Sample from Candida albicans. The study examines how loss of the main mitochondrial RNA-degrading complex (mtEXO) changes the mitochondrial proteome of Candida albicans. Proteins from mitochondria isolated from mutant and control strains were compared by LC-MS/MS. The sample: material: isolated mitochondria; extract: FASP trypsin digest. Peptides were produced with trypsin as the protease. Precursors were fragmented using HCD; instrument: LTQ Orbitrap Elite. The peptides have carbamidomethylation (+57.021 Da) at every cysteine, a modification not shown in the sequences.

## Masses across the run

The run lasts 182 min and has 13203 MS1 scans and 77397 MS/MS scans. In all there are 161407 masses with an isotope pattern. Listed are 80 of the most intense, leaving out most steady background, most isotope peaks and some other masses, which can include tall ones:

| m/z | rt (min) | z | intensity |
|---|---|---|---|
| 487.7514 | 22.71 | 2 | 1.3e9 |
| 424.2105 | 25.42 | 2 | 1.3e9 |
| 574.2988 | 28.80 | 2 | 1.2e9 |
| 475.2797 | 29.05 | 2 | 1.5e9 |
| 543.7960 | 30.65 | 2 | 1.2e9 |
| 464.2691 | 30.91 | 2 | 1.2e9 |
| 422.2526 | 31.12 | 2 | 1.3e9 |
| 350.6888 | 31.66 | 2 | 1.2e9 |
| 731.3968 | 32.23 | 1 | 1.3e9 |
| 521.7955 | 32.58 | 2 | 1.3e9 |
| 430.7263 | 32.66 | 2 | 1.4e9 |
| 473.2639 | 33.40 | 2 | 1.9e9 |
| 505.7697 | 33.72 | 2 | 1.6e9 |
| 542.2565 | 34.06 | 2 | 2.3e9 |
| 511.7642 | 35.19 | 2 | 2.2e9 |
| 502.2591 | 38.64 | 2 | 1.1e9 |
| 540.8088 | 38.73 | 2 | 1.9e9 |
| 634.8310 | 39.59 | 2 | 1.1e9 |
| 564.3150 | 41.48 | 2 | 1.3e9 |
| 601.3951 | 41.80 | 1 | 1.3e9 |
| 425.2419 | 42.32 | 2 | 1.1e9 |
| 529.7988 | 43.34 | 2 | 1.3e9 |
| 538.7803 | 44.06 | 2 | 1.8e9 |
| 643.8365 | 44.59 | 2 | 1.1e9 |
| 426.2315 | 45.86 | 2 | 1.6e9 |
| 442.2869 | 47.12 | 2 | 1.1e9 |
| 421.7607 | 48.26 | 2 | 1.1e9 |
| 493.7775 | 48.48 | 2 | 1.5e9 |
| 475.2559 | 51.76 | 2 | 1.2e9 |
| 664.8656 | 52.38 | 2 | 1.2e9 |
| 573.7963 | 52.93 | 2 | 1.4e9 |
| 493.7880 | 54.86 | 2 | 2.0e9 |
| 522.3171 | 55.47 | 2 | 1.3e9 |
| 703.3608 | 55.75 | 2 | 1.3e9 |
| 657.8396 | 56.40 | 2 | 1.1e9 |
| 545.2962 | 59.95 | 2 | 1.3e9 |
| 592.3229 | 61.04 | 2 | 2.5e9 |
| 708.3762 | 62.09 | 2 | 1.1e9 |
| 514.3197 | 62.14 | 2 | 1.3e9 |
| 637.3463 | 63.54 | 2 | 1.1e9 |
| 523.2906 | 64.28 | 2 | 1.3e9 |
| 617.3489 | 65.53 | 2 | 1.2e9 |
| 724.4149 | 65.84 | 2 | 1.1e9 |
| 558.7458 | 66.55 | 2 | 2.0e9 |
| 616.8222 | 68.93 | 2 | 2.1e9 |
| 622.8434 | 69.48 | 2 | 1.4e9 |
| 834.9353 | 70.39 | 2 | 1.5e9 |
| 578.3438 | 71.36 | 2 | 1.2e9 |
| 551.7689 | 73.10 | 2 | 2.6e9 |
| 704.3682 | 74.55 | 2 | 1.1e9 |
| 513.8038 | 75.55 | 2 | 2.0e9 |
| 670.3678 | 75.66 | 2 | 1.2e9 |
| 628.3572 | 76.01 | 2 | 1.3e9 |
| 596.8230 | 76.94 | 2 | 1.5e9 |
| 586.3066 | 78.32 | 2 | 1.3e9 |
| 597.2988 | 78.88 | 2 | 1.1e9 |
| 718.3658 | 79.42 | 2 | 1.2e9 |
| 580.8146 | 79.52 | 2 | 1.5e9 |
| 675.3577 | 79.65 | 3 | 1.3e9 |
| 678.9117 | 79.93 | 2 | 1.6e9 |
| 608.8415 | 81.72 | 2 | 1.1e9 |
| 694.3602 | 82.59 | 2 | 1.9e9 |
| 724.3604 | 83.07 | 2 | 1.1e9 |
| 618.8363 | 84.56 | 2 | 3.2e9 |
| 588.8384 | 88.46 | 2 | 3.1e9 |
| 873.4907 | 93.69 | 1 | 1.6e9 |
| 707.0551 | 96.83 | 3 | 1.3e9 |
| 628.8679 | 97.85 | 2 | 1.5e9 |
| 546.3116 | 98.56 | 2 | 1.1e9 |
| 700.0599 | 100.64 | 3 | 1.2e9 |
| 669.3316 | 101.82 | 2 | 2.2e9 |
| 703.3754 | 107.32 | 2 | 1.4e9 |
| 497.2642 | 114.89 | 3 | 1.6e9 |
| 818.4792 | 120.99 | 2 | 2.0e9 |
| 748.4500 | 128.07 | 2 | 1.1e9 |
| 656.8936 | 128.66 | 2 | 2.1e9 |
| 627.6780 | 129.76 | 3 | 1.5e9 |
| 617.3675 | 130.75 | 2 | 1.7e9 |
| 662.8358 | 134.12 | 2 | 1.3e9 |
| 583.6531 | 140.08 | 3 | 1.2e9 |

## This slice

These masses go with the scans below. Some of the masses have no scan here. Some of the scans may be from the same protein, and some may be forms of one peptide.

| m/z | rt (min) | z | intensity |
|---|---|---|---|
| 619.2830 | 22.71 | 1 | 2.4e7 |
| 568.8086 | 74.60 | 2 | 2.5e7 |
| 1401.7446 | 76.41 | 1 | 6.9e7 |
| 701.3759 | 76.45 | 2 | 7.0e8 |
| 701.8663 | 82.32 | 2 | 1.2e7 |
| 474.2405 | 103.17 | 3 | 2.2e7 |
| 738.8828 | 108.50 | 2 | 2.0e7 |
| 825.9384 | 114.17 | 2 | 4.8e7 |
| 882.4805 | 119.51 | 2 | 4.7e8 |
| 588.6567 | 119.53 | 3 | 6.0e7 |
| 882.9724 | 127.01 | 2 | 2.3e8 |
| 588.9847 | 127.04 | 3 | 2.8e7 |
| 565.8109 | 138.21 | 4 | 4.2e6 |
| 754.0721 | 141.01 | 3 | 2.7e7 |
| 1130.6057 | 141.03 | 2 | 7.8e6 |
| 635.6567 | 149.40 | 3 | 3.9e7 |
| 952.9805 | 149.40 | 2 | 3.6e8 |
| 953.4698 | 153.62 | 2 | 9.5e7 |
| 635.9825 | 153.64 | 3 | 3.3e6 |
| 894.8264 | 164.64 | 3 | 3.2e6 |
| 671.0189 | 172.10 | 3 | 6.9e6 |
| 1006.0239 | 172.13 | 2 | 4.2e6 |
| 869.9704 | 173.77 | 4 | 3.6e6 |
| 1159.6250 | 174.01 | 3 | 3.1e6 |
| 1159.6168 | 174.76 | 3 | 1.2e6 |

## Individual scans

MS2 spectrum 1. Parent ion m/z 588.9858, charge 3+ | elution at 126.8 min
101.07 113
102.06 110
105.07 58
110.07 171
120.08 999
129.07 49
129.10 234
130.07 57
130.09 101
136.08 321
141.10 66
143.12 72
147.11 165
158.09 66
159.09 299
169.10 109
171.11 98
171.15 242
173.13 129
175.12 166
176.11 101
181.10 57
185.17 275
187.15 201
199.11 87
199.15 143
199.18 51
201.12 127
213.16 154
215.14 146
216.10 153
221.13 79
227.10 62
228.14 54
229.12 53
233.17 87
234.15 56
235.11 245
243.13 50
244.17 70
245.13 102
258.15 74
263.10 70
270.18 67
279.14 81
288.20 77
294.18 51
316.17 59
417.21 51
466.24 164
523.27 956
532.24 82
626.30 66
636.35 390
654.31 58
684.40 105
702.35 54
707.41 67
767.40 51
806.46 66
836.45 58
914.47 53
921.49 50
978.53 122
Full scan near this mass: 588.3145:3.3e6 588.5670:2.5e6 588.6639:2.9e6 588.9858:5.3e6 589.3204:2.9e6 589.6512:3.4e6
Fragment matches:
m/z 175.12: y1
m/z 466.24: y4
m/z 523.27: y5
m/z 636.35: y6
m/z 806.46: y8
m/z 921.49: y9
m/z 213.16: b2
m/z 158.09: y1-17
m/z 245.13: y2-17
m/z 185.17: a2
m/z 228.14: int IGG
m/z 417.21: int PTFA
m/z 532.24: int PTFAN(+0.98)
m/z 101.07: imm Q
m/z 120.08: imm F
Match: LVSQPTFAN(+0.98)GLIGGFSR
Certainty: highly likely
Lower-ranked matches: none found

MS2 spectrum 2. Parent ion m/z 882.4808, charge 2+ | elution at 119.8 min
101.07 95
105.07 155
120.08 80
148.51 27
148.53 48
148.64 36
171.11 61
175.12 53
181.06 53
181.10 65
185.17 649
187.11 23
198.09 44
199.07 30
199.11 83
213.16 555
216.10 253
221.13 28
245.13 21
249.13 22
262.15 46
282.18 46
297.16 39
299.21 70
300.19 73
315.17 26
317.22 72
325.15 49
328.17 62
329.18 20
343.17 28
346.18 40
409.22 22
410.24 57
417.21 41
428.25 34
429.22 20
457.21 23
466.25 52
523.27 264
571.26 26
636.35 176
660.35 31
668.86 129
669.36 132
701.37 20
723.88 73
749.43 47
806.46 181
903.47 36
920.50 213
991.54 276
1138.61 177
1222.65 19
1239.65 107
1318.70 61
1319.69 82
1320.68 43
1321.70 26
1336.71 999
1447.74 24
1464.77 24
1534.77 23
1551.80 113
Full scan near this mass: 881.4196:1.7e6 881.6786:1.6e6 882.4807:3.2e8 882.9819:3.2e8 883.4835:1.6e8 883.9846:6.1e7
Against scan 1, this peptide measures about 0.99 Da lighter. Shared peaks include that scan's b2, y1, y4, y5, y6 and y8. Moved by the same mass: that scan's y9 to 920.50.
Fragment matches:
m/z 175.12: y1
m/z 262.15: y2
m/z 409.22: y3
m/z 466.25: y4
m/z 523.27: y5
m/z 636.35: y6
m/z 749.43: y7
m/z 806.46: y8
m/z 920.50: y9
m/z 991.54: y10
m/z 1138.61: y11
m/z 1239.65: y12
m/z 1336.71: y13
m/z 668.86: y13^2+
m/z 1464.77: y14
m/z 1551.80: y15
m/z 213.16: b2
m/z 300.19: b3
m/z 428.25: b4
m/z 245.13: y2-17
m/z 903.47: y9-17
m/z 1318.70: y13-18
m/z 660.35: y13-17^2+
m/z 1447.74: y14-17
m/z 723.88: y14-18^2+
m/z 1534.77: y15-17
m/z 282.18: b3-18
m/z 410.24: b4-18
m/z 185.17: a2
m/z 171.11: int GL
m/z 181.10: int PT-18
m/z 187.11: int VS
m/z 198.09: int SQ-18
m/z 199.11: int PT
m/z 216.10: int SQ
m/z 221.13: int TF-28
m/z 249.13: int TF
m/z 297.16: int VSQ-18
m/z 315.17: int VSQ
m/z 328.17: int PTF-18
m/z 346.18: int PTF
m/z 417.21: int PTFA
m/z 101.07: imm Q
m/z 120.08: imm F
m/z 669.36: y13^2+ isotope
m/z 1319.69: y13-18 isotope
Match: LVSQPTFANGLIGGFSR
Certainty: almost certain
Lower-ranked matches: none found

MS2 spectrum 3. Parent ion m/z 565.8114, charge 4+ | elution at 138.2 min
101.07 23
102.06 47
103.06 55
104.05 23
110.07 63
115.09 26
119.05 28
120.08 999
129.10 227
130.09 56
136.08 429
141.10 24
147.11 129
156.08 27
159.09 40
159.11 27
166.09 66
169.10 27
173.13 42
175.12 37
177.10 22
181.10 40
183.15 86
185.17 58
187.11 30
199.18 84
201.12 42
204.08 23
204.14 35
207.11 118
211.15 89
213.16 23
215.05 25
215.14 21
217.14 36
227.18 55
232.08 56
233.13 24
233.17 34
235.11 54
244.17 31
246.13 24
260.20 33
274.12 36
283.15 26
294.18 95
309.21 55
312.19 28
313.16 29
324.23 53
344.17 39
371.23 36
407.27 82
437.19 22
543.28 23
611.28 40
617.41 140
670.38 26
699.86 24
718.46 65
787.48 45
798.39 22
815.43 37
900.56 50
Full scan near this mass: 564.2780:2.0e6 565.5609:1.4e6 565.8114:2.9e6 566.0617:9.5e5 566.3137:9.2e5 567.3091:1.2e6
Fragment matches:
m/z 147.11: y1
m/z 294.18: y2
m/z 407.27: y3
m/z 204.14: y3^2+
m/z 617.41: y5
m/z 309.21: y5^2+
m/z 718.46: y6
m/z 227.18: b2
m/z 670.38: b6
m/z 129.10: y1-18
m/z 130.09: y1-17
m/z 815.43: y15-17^2+
m/z 199.18: a2
m/z 183.15: int PI-28
m/z 207.11: int SF-28
m/z 211.15: int PI
m/z 235.11: int SF
m/z 312.19: int TPI
m/z 324.23: int PIL
m/z 371.23: int LKE
m/z 102.06: imm E
m/z 120.08: imm F
m/z 136.08: imm Y
Match: ILKEEGVGSFYNGFTPILFK via the M+1 peak
Certainty: highly likely
Lower-ranked matches: none found

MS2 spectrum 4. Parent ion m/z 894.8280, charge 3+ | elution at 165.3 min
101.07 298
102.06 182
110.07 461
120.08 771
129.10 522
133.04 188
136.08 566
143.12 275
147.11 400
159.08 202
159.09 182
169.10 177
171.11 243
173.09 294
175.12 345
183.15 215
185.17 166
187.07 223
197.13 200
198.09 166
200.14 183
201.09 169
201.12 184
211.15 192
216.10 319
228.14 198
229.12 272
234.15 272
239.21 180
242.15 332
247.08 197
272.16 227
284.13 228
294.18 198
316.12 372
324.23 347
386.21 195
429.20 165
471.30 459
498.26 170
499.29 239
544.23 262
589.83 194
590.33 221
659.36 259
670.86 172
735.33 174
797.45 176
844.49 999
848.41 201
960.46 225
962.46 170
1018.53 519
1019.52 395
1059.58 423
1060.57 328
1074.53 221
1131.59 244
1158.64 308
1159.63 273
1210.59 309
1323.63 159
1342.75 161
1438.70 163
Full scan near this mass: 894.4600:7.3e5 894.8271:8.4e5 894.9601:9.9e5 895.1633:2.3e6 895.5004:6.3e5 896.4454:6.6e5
Fragment matches:
m/z 147.11: y1
m/z 234.15: y2
m/z 844.49: y8
m/z 1059.58: y10
m/z 1158.64: y11
m/z 1342.75: y13
m/z 173.09: b2
m/z 272.16: b3
m/z 386.21: b4
m/z 499.29: b5
m/z 797.45: b9
m/z 129.10: y1-18
m/z 659.36: y6-17
m/z 242.15: int LGA
m/z 284.13: int PAD
m/z 101.07: imm Q
m/z 133.04: imm C(cam)
Match: TAVNLGAGIIAGCAAAIVSQPADTLLSK
Certainty: highly likely
Lower-ranked matches: none found

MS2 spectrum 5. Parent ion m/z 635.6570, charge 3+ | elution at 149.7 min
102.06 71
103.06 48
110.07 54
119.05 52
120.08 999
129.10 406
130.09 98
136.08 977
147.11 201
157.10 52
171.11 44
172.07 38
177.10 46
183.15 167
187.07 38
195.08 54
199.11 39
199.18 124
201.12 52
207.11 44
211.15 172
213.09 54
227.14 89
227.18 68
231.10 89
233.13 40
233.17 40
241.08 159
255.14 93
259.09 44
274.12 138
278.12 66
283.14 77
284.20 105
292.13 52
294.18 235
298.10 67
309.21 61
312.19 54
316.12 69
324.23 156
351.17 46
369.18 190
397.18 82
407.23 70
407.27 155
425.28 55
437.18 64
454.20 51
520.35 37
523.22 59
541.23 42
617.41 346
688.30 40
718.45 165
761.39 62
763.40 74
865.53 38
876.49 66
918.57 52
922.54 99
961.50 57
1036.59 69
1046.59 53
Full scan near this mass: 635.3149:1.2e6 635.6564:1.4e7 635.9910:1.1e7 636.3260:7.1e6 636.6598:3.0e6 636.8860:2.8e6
Fragment matches:
m/z 147.11: y1
m/z 294.18: y2
m/z 520.35: y4
m/z 617.41: y5
m/z 309.21: y5^2+
m/z 718.45: y6
m/z 865.53: y7
m/z 922.54: y8
m/z 1036.59: y9
m/z 259.09: b2
m/z 316.12: b3
m/z 129.10: y1-18
m/z 130.09: y1-17
m/z 241.08: b2-18
m/z 298.10: b3-18
m/z 397.18: b4-18
m/z 454.20: b5-18
m/z 541.23: b6-18
m/z 688.30: b7-18
m/z 102.06: a1
m/z 231.10: a2
m/z 157.10: int GV
m/z 171.11: int TP-28
m/z 172.07: int NG
m/z 183.15: int PI-28
m/z 187.07: int EG
m/z 199.11: int TP
m/z 199.18: int IL-28
m/z 211.15: int PI
m/z 227.18: int IL
m/z 274.12: int GSF-18
m/z 278.12: int YN
m/z 292.13: int GSF
m/z 312.19: int TPI
m/z 324.23: int PIL
m/z 425.28: int TPIL
m/z 120.08: imm F
m/z 136.08: imm Y
Match: EEGVGSFYNGFTPILFK
Certainty: almost certain
Lower-ranked matches: none found

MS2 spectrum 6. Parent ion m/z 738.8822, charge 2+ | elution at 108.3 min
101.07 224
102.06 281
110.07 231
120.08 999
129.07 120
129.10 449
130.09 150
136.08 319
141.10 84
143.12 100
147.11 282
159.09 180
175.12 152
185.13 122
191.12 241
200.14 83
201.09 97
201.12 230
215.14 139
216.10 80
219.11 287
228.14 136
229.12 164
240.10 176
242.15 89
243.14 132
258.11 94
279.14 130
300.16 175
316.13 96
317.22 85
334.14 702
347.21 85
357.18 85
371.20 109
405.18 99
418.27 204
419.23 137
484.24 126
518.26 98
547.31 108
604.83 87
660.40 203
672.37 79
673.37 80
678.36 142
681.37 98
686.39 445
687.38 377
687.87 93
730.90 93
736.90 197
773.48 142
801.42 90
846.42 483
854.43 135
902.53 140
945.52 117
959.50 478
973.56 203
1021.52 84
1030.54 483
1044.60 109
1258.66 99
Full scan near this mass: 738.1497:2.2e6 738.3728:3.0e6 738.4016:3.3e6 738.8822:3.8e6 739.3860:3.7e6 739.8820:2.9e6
Fragment matches:
m/z 175.12: y1
m/z 347.21: y3
m/z 686.39: y6
m/z 846.42: y7
m/z 959.50: y8
m/z 1030.54: y9
m/z 1258.66: y11
m/z 219.11: b2
m/z 334.14: b3
m/z 518.26: b5
m/z 316.13: b3-18
m/z 191.12: a2
m/z 300.16: int ADI
m/z 371.20: int ADIA
m/z 102.06: imm E
m/z 120.08: imm F
Match: FADIALCPLEATR
Certainty: almost certain
Lower-ranked matches: none found

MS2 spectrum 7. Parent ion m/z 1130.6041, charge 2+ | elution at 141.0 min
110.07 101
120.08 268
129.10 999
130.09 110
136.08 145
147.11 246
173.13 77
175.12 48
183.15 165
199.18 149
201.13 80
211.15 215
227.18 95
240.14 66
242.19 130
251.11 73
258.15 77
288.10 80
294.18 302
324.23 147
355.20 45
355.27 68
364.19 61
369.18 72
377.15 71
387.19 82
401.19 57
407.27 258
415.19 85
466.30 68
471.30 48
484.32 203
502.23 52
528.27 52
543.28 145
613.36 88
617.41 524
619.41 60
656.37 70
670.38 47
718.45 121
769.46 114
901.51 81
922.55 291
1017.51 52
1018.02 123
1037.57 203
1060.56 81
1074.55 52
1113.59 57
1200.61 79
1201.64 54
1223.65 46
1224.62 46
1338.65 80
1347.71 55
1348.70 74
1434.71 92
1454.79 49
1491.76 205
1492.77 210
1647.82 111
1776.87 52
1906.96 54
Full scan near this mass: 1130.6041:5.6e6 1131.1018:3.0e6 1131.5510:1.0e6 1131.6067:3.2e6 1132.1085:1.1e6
Against scan 5, the neutral mass is about 355.24 Da heavier. Recurring here: scan 5's y1, y2, y5, y6 and y8.
Fragment matches:
m/z 147.11: y1
m/z 294.18: y2
m/z 407.27: y3
m/z 617.41: y5
m/z 718.45: y6
m/z 922.55: y8
m/z 1037.57: y9
m/z 1200.61: y10
m/z 1347.71: y11
m/z 1434.71: y12
m/z 1491.76: y13
m/z 1647.82: y15
m/z 1776.87: y16
m/z 1017.51: y18^2+
m/z 227.18: b2
m/z 355.27: b3
m/z 484.32: b4
m/z 613.36: b5
m/z 670.38: b6
m/z 769.46: b7
m/z 1060.56: b10
m/z 1223.65: b11
m/z 1338.65: b12
m/z 129.10: y1-18
m/z 130.09: y1-17
m/z 466.30: b4-18
m/z 199.18: a2
m/z 183.15: int PI-28
m/z 211.15: int PI
m/z 240.14: int KE-18
m/z 242.19: int LK
m/z 258.15: int KE
m/z 324.23: int PIL
m/z 369.18: int KEE-18
m/z 387.19: int KEE
m/z 415.19: int EEGV
m/z 471.30: int PILF
m/z 120.08: imm F
m/z 136.08: imm Y
m/z 1018.02: y18^2+ isotope
m/z 1492.77: y13 isotope
Match: ILKEEGVGSFYN(+0.98)GFTPILFK
Certainty: almost certain
Lower-ranked matches: none found

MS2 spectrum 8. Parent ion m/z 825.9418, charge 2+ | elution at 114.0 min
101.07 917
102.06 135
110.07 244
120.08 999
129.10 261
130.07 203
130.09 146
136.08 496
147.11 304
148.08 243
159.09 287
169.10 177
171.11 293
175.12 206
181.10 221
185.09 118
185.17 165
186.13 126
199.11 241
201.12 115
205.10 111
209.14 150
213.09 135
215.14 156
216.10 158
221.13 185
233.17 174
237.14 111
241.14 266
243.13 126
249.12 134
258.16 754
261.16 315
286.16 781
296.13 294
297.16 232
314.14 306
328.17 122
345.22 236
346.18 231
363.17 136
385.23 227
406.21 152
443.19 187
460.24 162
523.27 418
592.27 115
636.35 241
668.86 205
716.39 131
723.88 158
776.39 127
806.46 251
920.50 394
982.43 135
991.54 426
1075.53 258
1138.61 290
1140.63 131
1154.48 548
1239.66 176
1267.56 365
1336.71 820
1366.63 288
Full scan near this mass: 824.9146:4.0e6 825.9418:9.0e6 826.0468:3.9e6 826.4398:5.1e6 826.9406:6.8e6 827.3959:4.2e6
Compared with scan 2, this peptide measures about 113.08 Da lighter. The peaks in common include that scan's y6, y8, y9, y10, y11, y12, y13 and y13^2+.
Fragment matches:
m/z 175.12: y1
m/z 523.27: y5
m/z 636.35: y6
m/z 806.46: y8
m/z 920.50: y9
m/z 991.54: y10
m/z 1138.61: y11
m/z 1239.66: y12
m/z 1336.71: y13
m/z 668.86: y13^2+
m/z 723.88: y14-18^2+
m/z 169.10: b2-18
m/z 297.16: b3-18
m/z 328.17: int PTF-18
m/z 346.18: int PTF
m/z 101.07: imm Q
m/z 120.08: imm F
Match: VSQPTFANGLIGGFSR
Certainty: almost certain
Lower-ranked matches: none found

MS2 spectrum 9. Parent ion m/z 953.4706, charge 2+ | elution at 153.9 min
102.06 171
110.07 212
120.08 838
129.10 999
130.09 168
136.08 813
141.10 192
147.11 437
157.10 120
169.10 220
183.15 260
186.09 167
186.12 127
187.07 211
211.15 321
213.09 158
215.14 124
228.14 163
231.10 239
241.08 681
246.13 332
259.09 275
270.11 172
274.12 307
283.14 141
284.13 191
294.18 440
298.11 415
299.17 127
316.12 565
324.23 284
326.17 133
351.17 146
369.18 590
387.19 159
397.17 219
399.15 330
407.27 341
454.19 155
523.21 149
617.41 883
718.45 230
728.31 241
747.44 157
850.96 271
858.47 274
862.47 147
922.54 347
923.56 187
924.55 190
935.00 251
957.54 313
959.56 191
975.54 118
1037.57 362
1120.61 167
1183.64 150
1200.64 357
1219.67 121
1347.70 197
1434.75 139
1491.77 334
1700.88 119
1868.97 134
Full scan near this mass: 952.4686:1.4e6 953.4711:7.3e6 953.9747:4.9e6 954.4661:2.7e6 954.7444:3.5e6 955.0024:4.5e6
Compared with scan 5, the neutral mass is about 0.98 Da heavier. Shared peaks include scan 5's b2, b3, y1, y2, y5, y6 and y8. Moved by the same mass: scan 5's y9 to 1037.57.
Fragment matches:
m/z 147.11: y1
m/z 294.18: y2
m/z 407.27: y3
m/z 617.41: y5
m/z 718.45: y6
m/z 922.54: y8
m/z 1037.57: y9
m/z 1200.64: y10
m/z 1347.70: y11
m/z 1434.75: y12
m/z 1491.77: y13
m/z 259.09: b2
m/z 316.12: b3
m/z 129.10: y1-18
m/z 130.09: y1-17
m/z 241.08: b2-18
m/z 298.11: b3-18
m/z 397.17: b4-18
m/z 454.19: b5-18
m/z 102.06: a1
m/z 231.10: a2
m/z 157.10: int GV
m/z 183.15: int PI-28
m/z 187.07: int EG
m/z 211.15: int PI
m/z 324.23: int PIL
m/z 120.08: imm F
m/z 136.08: imm Y
Match: EEGVGSFYN(+0.98)GFTPILFK
Certainty: almost certain
Lower-ranked matches: none found

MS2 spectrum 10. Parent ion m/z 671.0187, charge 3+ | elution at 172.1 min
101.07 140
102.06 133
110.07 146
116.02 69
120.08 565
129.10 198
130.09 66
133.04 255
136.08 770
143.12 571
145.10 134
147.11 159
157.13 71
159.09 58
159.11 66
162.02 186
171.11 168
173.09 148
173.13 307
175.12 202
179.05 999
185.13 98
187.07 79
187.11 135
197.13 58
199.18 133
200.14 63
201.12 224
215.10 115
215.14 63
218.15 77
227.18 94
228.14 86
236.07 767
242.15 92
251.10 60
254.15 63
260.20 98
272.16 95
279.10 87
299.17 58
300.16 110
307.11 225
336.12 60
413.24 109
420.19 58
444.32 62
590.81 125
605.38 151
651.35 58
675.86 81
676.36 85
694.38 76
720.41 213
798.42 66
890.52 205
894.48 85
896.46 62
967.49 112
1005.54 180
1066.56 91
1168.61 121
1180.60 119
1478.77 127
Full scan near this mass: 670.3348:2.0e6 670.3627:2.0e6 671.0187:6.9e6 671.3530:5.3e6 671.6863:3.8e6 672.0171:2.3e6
Fragment matches:
m/z 179.05: y1
m/z 236.07: y2
m/z 307.11: y3
m/z 420.19: y4
m/z 215.10: b2
m/z 967.49: b10
m/z 1066.56: b11
m/z 1180.60: b12
m/z 590.81: b12^2+
m/z 675.86: b14^2+
m/z 1478.77: b16
m/z 187.11: a2
m/z 242.15: int LGA
m/z 254.15: int TAV-18
m/z 272.16: int TAV
m/z 299.17: int LGAG
m/z 110.07: imm H
m/z 133.04: imm C(cam)
m/z 676.36: b14^2+ isotope
Match: VDLSTAAHTAVNLGAGIIAGC
Certainty: almost certain
Lower-ranked matches: none found

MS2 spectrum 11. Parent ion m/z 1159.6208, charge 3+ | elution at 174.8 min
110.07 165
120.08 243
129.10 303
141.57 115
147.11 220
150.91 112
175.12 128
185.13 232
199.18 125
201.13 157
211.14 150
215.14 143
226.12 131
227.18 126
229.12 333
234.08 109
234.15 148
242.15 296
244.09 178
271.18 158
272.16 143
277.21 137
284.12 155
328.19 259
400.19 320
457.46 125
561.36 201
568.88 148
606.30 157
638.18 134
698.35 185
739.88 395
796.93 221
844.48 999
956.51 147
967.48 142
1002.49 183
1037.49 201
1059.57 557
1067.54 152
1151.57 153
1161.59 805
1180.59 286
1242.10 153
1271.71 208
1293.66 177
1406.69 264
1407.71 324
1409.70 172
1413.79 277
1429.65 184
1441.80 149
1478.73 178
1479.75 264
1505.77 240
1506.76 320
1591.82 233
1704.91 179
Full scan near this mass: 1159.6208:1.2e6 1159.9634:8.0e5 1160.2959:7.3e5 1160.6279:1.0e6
Compared with scan 4, this peptide measures about 794.38 Da heavier. Recurring here: that scan's y1, y2, y8 and y10. Moved by the same mass: that scan's b2 to 967.48 (b10 here), b4 to 1180.59 (b12 here), b5 to 1293.66 (b13 here), b9 to 1591.82 (b17 here).
Fragment matches:
m/z 147.11: y1
m/z 234.15: y2
m/z 561.36: y5
m/z 844.48: y8
m/z 1059.57: y10
m/z 1271.71: y12
m/z 1413.79: y14
m/z 328.19: b3
m/z 967.48: b10
m/z 1180.59: b12
m/z 1293.66: b13
m/z 739.88: b16^2+
m/z 1591.82: b17
m/z 1704.91: b18
m/z 129.10: y1-18
m/z 242.15: int LGA
m/z 272.16: int TAV
m/z 284.12: int PAD
m/z 110.07: imm H
Match: VDLSTAAHTAVNLGAGIIAGCAAAIVSQPADTLLSK
Certainty: highly likely
Lower-ranked matches: none found

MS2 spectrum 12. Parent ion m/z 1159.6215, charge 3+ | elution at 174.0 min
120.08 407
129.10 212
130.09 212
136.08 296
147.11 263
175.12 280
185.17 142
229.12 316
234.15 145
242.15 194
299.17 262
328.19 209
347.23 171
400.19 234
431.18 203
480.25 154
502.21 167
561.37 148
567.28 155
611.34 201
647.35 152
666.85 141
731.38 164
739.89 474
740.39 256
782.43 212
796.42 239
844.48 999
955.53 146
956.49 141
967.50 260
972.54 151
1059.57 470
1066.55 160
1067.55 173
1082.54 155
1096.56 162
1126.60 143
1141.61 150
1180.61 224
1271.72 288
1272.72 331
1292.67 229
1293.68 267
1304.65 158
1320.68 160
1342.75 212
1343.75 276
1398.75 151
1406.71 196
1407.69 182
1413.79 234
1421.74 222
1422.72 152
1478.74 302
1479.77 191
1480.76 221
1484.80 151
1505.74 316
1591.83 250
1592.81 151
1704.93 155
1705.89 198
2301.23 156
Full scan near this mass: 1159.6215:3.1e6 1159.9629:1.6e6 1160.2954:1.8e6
Same precursor as scan 11. Shared peaks include that scan's b18, y1, y2, y5, y8, y10, y12 and y14.
Fragment matches:
m/z 147.11: y1
m/z 234.15: y2
m/z 347.23: y3
m/z 561.37: y5
m/z 844.48: y8
m/z 972.54: y9
m/z 1059.57: y10
m/z 1271.72: y12
m/z 1342.75: y13
m/z 1413.79: y14
m/z 1126.60: y35^3+
m/z 328.19: b3
m/z 967.50: b10
m/z 1066.55: b11
m/z 1180.61: b12
m/z 1293.68: b13
m/z 647.35: b13^2+
m/z 1421.74: b15
m/z 1478.74: b16
m/z 739.89: b16^2+
m/z 1591.83: b17
m/z 796.42: b17^2+
m/z 1704.93: b18
m/z 129.10: y1-18
m/z 130.09: y1-17
m/z 955.53: y9-17
m/z 1141.61: y11-17
m/z 666.85: b14-18^2+
m/z 731.38: b16-17^2+
m/z 2301.23: b25-18
m/z 229.12: int DL
m/z 242.15: int LGA
m/z 299.17: int LGAG
m/z 611.34: int PADTLL
m/z 1067.55: b11 isotope
m/z 1272.72: y12 isotope
m/z 1343.75: y13 isotope
Match: VDLSTAAHTAVNLGAGIIAGCAAAIVSQPADTLLSK
Certainty: almost certain
Lower-ranked matches: none found

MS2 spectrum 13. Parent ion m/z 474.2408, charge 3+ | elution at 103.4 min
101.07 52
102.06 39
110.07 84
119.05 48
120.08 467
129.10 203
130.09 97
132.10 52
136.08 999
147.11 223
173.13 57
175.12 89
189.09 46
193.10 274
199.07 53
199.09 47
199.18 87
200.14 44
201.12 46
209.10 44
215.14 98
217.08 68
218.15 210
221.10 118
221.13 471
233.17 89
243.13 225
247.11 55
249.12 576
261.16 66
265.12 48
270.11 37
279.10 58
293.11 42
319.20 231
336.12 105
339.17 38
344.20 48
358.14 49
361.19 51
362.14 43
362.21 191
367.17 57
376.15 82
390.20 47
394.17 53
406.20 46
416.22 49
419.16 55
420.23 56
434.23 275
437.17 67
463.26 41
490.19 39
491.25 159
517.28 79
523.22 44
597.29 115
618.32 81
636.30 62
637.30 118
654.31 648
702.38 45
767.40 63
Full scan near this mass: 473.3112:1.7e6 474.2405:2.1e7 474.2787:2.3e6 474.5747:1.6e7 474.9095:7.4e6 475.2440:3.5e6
Fragment matches:
m/z 147.11: y1
m/z 218.15: y2
m/z 319.20: y3
m/z 434.23: y4
m/z 597.29: y5
m/z 249.12: b2
m/z 362.21: b3
m/z 491.25: b4
m/z 654.31: b5
m/z 767.40: b6
m/z 129.10: y1-18
m/z 130.09: y1-17
m/z 200.14: y2-18
m/z 201.12: y2-17
m/z 416.22: y4-18
m/z 209.10: y4-17^2+
m/z 344.20: b3-18
m/z 636.30: b5-18
m/z 221.13: a2
m/z 463.26: a4
m/z 189.09: int DT-28
m/z 193.10: int GY-28
m/z 199.07: int DT-18
m/z 215.14: int IE-28
m/z 217.08: int DT
m/z 221.10: int GY
m/z 233.17: int FI-28
m/z 243.13: int IE
m/z 261.16: int FI
m/z 265.12: int EY-28
m/z 279.10: int YD
m/z 293.11: int EY
m/z 336.12: int GYD
m/z 390.20: int FIE
m/z 406.20: int IEY
m/z 437.17: int GYDT
m/z 102.06: imm E
m/z 120.08: imm F
m/z 136.08: imm Y
Match: TFIEYLGYDTAK
Certainty: almost certain
Lower-ranked matches: none found

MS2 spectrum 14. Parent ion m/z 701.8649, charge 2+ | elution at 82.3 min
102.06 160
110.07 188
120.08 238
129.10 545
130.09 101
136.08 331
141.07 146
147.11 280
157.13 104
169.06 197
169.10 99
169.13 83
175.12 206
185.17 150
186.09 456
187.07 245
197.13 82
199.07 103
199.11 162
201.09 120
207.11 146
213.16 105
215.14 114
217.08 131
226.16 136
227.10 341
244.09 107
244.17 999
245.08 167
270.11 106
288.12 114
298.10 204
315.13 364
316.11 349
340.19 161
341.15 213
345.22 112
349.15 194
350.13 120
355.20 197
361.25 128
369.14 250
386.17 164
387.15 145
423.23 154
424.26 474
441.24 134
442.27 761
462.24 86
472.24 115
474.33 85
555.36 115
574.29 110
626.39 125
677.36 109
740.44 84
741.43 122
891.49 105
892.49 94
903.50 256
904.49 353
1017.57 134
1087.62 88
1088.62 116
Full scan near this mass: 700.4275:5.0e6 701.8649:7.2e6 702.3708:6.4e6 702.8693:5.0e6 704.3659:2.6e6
Fragment matches:
m/z 147.11: y1
m/z 244.17: y2
m/z 345.22: y3
m/z 442.27: y4
m/z 555.36: y5
m/z 626.39: y6
m/z 741.43: y7
m/z 904.49: y8
m/z 1017.57: y9
m/z 1088.62: y10
m/z 186.09: b2
m/z 315.13: b3
m/z 386.17: b4
m/z 129.10: y1-18
m/z 130.09: y1-17
m/z 226.16: y2-18
m/z 424.26: y4-18
m/z 169.06: b2-17
m/z 298.10: b3-17
m/z 369.14: b4-17
m/z 187.07: int N(+0.98)A
m/z 199.11: int PT
m/z 201.09: int EA
m/z 244.09: int NE
m/z 102.06: imm E
m/z 136.08: imm Y
Match: ANEAIYN(+0.98)AIPTPK
Certainty: almost certain
Lower-ranked matches: none found

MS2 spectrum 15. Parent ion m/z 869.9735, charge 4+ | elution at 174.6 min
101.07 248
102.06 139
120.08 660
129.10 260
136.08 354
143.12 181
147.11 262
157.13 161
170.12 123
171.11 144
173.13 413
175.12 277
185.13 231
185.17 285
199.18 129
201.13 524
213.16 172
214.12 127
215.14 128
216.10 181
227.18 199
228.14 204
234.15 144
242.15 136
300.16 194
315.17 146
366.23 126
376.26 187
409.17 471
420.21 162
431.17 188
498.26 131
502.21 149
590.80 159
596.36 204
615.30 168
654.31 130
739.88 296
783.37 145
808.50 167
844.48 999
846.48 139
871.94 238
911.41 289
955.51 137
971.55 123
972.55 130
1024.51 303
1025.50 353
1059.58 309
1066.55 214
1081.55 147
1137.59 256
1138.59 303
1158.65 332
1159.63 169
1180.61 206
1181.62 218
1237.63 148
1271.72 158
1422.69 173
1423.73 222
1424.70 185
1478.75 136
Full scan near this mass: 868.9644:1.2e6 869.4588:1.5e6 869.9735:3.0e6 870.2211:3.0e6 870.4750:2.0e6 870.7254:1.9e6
Same neutral mass as scan 12, in a different charge state. The peaks in common include that scan's b16, b16^2+, y1, y2, y8, y9, y10 and y12.
Fragment matches:
m/z 147.11: y1
m/z 234.15: y2
m/z 844.48: y8
m/z 972.55: y9
m/z 1059.58: y10
m/z 1158.65: y11
m/z 1271.72: y12
m/z 1066.55: b11
m/z 1180.61: b12
m/z 590.80: b12^2+
m/z 1478.75: b16
m/z 739.88: b16^2+
m/z 129.10: y1-18
m/z 955.51: y9-17
m/z 498.26: b5-18
m/z 1159.63: p^3+
m/z 214.12: int AAA
m/z 242.15: int LGA
m/z 315.17: int VSQ
m/z 101.07: imm Q
m/z 1181.62: b12 isotope
Match: VDLSTAAHTAVNLGAGIIAGCAAAIVSQPADTLLSK
Certainty: highly likely
Lower-ranked matches: none found

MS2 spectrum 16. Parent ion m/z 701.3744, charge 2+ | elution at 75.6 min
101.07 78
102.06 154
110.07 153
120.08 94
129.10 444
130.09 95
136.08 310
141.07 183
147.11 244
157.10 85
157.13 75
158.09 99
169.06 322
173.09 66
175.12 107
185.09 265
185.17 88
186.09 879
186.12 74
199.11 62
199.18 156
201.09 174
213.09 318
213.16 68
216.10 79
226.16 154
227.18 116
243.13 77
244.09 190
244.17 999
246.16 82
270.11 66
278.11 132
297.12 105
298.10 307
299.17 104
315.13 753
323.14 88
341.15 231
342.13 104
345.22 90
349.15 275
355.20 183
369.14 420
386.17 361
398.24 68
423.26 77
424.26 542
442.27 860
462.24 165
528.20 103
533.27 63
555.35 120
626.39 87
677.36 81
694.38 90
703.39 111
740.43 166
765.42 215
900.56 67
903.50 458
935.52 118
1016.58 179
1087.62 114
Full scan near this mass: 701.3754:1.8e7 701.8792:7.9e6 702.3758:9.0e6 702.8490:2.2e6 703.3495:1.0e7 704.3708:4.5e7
Compared with scan 14, the neutral mass is about 0.98 Da lighter. Shared peaks include that scan's b3, b4, y1, y2, y3, y4, y5 and y6. Moved by the same mass: scan 14's y7 to 740.43, y8 to 903.50, y9 to 1016.58, y10 to 1087.62.
Fragment matches:
m/z 147.11: y1
m/z 244.17: y2
m/z 345.22: y3
m/z 442.27: y4
m/z 555.35: y5
m/z 626.39: y6
m/z 740.43: y7
m/z 903.50: y8
m/z 1016.58: y9
m/z 1087.62: y10
m/z 186.09: b2
m/z 315.13: b3
m/z 386.17: b4
m/z 129.10: y1-18
m/z 130.09: y1-17
m/z 226.16: y2-18
m/z 424.26: y4-18
m/z 169.06: b2-17
m/z 297.12: b3-18
m/z 298.10: b3-17
m/z 369.14: b4-17
m/z 158.09: a2
m/z 173.09: int EA-28
m/z 199.11: int PT
m/z 201.09: int EA
m/z 216.10: int NE-28
m/z 244.09: int NE
m/z 278.11: int YN
m/z 299.17: int NAI
m/z 349.15: int YNA
m/z 462.24: int AIYN
m/z 102.06: imm E
m/z 136.08: imm Y
Match: ANEAIYNAIPTPK
Certainty: almost certain
Lower-ranked matches: none found

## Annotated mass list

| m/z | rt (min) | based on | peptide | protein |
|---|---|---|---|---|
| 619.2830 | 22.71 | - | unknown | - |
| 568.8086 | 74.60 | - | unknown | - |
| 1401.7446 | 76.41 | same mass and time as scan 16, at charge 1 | ANEAIYNAIPTPK | MIR1 |
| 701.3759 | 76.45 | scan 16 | ANEAIYNAIPTPK | MIR1 |
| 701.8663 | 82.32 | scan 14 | ANEAIYN(+0.98)AIPTPK | MIR1 |
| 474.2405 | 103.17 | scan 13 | TFIEYLGYDTAK | MIR1 |
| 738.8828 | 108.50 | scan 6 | FADIALCPLEATR | MIR1 |
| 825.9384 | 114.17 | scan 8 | VSQPTFANGLIGGFSR | MIR1 |
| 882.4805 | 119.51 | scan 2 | LVSQPTFANGLIGGFSR | MIR1 |
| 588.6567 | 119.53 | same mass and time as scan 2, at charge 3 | LVSQPTFANGLIGGFSR | MIR1 |
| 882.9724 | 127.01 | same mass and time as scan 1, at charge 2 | LVSQPTFAN(+0.98)GLIGGFSR | MIR1 |
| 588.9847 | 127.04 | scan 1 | LVSQPTFAN(+0.98)GLIGGFSR | MIR1 |
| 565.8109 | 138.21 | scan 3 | ILKEEGVGSFYNGFTPILFK via the M+1 peak | MIR1 |
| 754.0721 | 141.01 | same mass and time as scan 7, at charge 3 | ILKEEGVGSFYN(+0.98)GFTPILFK | MIR1 |
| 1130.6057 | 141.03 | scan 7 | ILKEEGVGSFYN(+0.98)GFTPILFK | MIR1 |
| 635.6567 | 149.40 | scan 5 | EEGVGSFYNGFTPILFK | MIR1 |
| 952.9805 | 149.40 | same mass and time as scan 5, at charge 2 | EEGVGSFYNGFTPILFK | MIR1 |
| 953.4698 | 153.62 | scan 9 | EEGVGSFYN(+0.98)GFTPILFK | MIR1 |
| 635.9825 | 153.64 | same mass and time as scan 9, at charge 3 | EEGVGSFYN(+0.98)GFTPILFK | MIR1 |
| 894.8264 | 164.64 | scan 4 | TAVNLGAGIIAGCAAAIVSQPADTLLSK | MIR1 |
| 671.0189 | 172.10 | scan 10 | VDLSTAAHTAVNLGAGIIAGC | MIR1 |
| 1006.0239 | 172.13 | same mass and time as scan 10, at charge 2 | VDLSTAAHTAVNLGAGIIAGC | MIR1 |
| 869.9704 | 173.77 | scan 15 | VDLSTAAHTAVNLGAGIIAGCAAAIVSQPADTLLSK | MIR1 |
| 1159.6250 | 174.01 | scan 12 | VDLSTAAHTAVNLGAGIIAGCAAAIVSQPADTLLSK | MIR1 |
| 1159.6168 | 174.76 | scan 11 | VDLSTAAHTAVNLGAGIIAGCAAAIVSQPADTLLSK | MIR1 |

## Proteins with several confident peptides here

- Scans 1, 2, 3, 4, 5, 6, 7, 8, 9, 10, 11, 12, 13, 14, 15 and 16: 10 peptides of Mitochondrial thiamine pyrophosphate carrier 1 (MIR1, Q5AP79). These scans cover residues 100-111, 128-140, 143-179 and 194-242 of its 307 residues.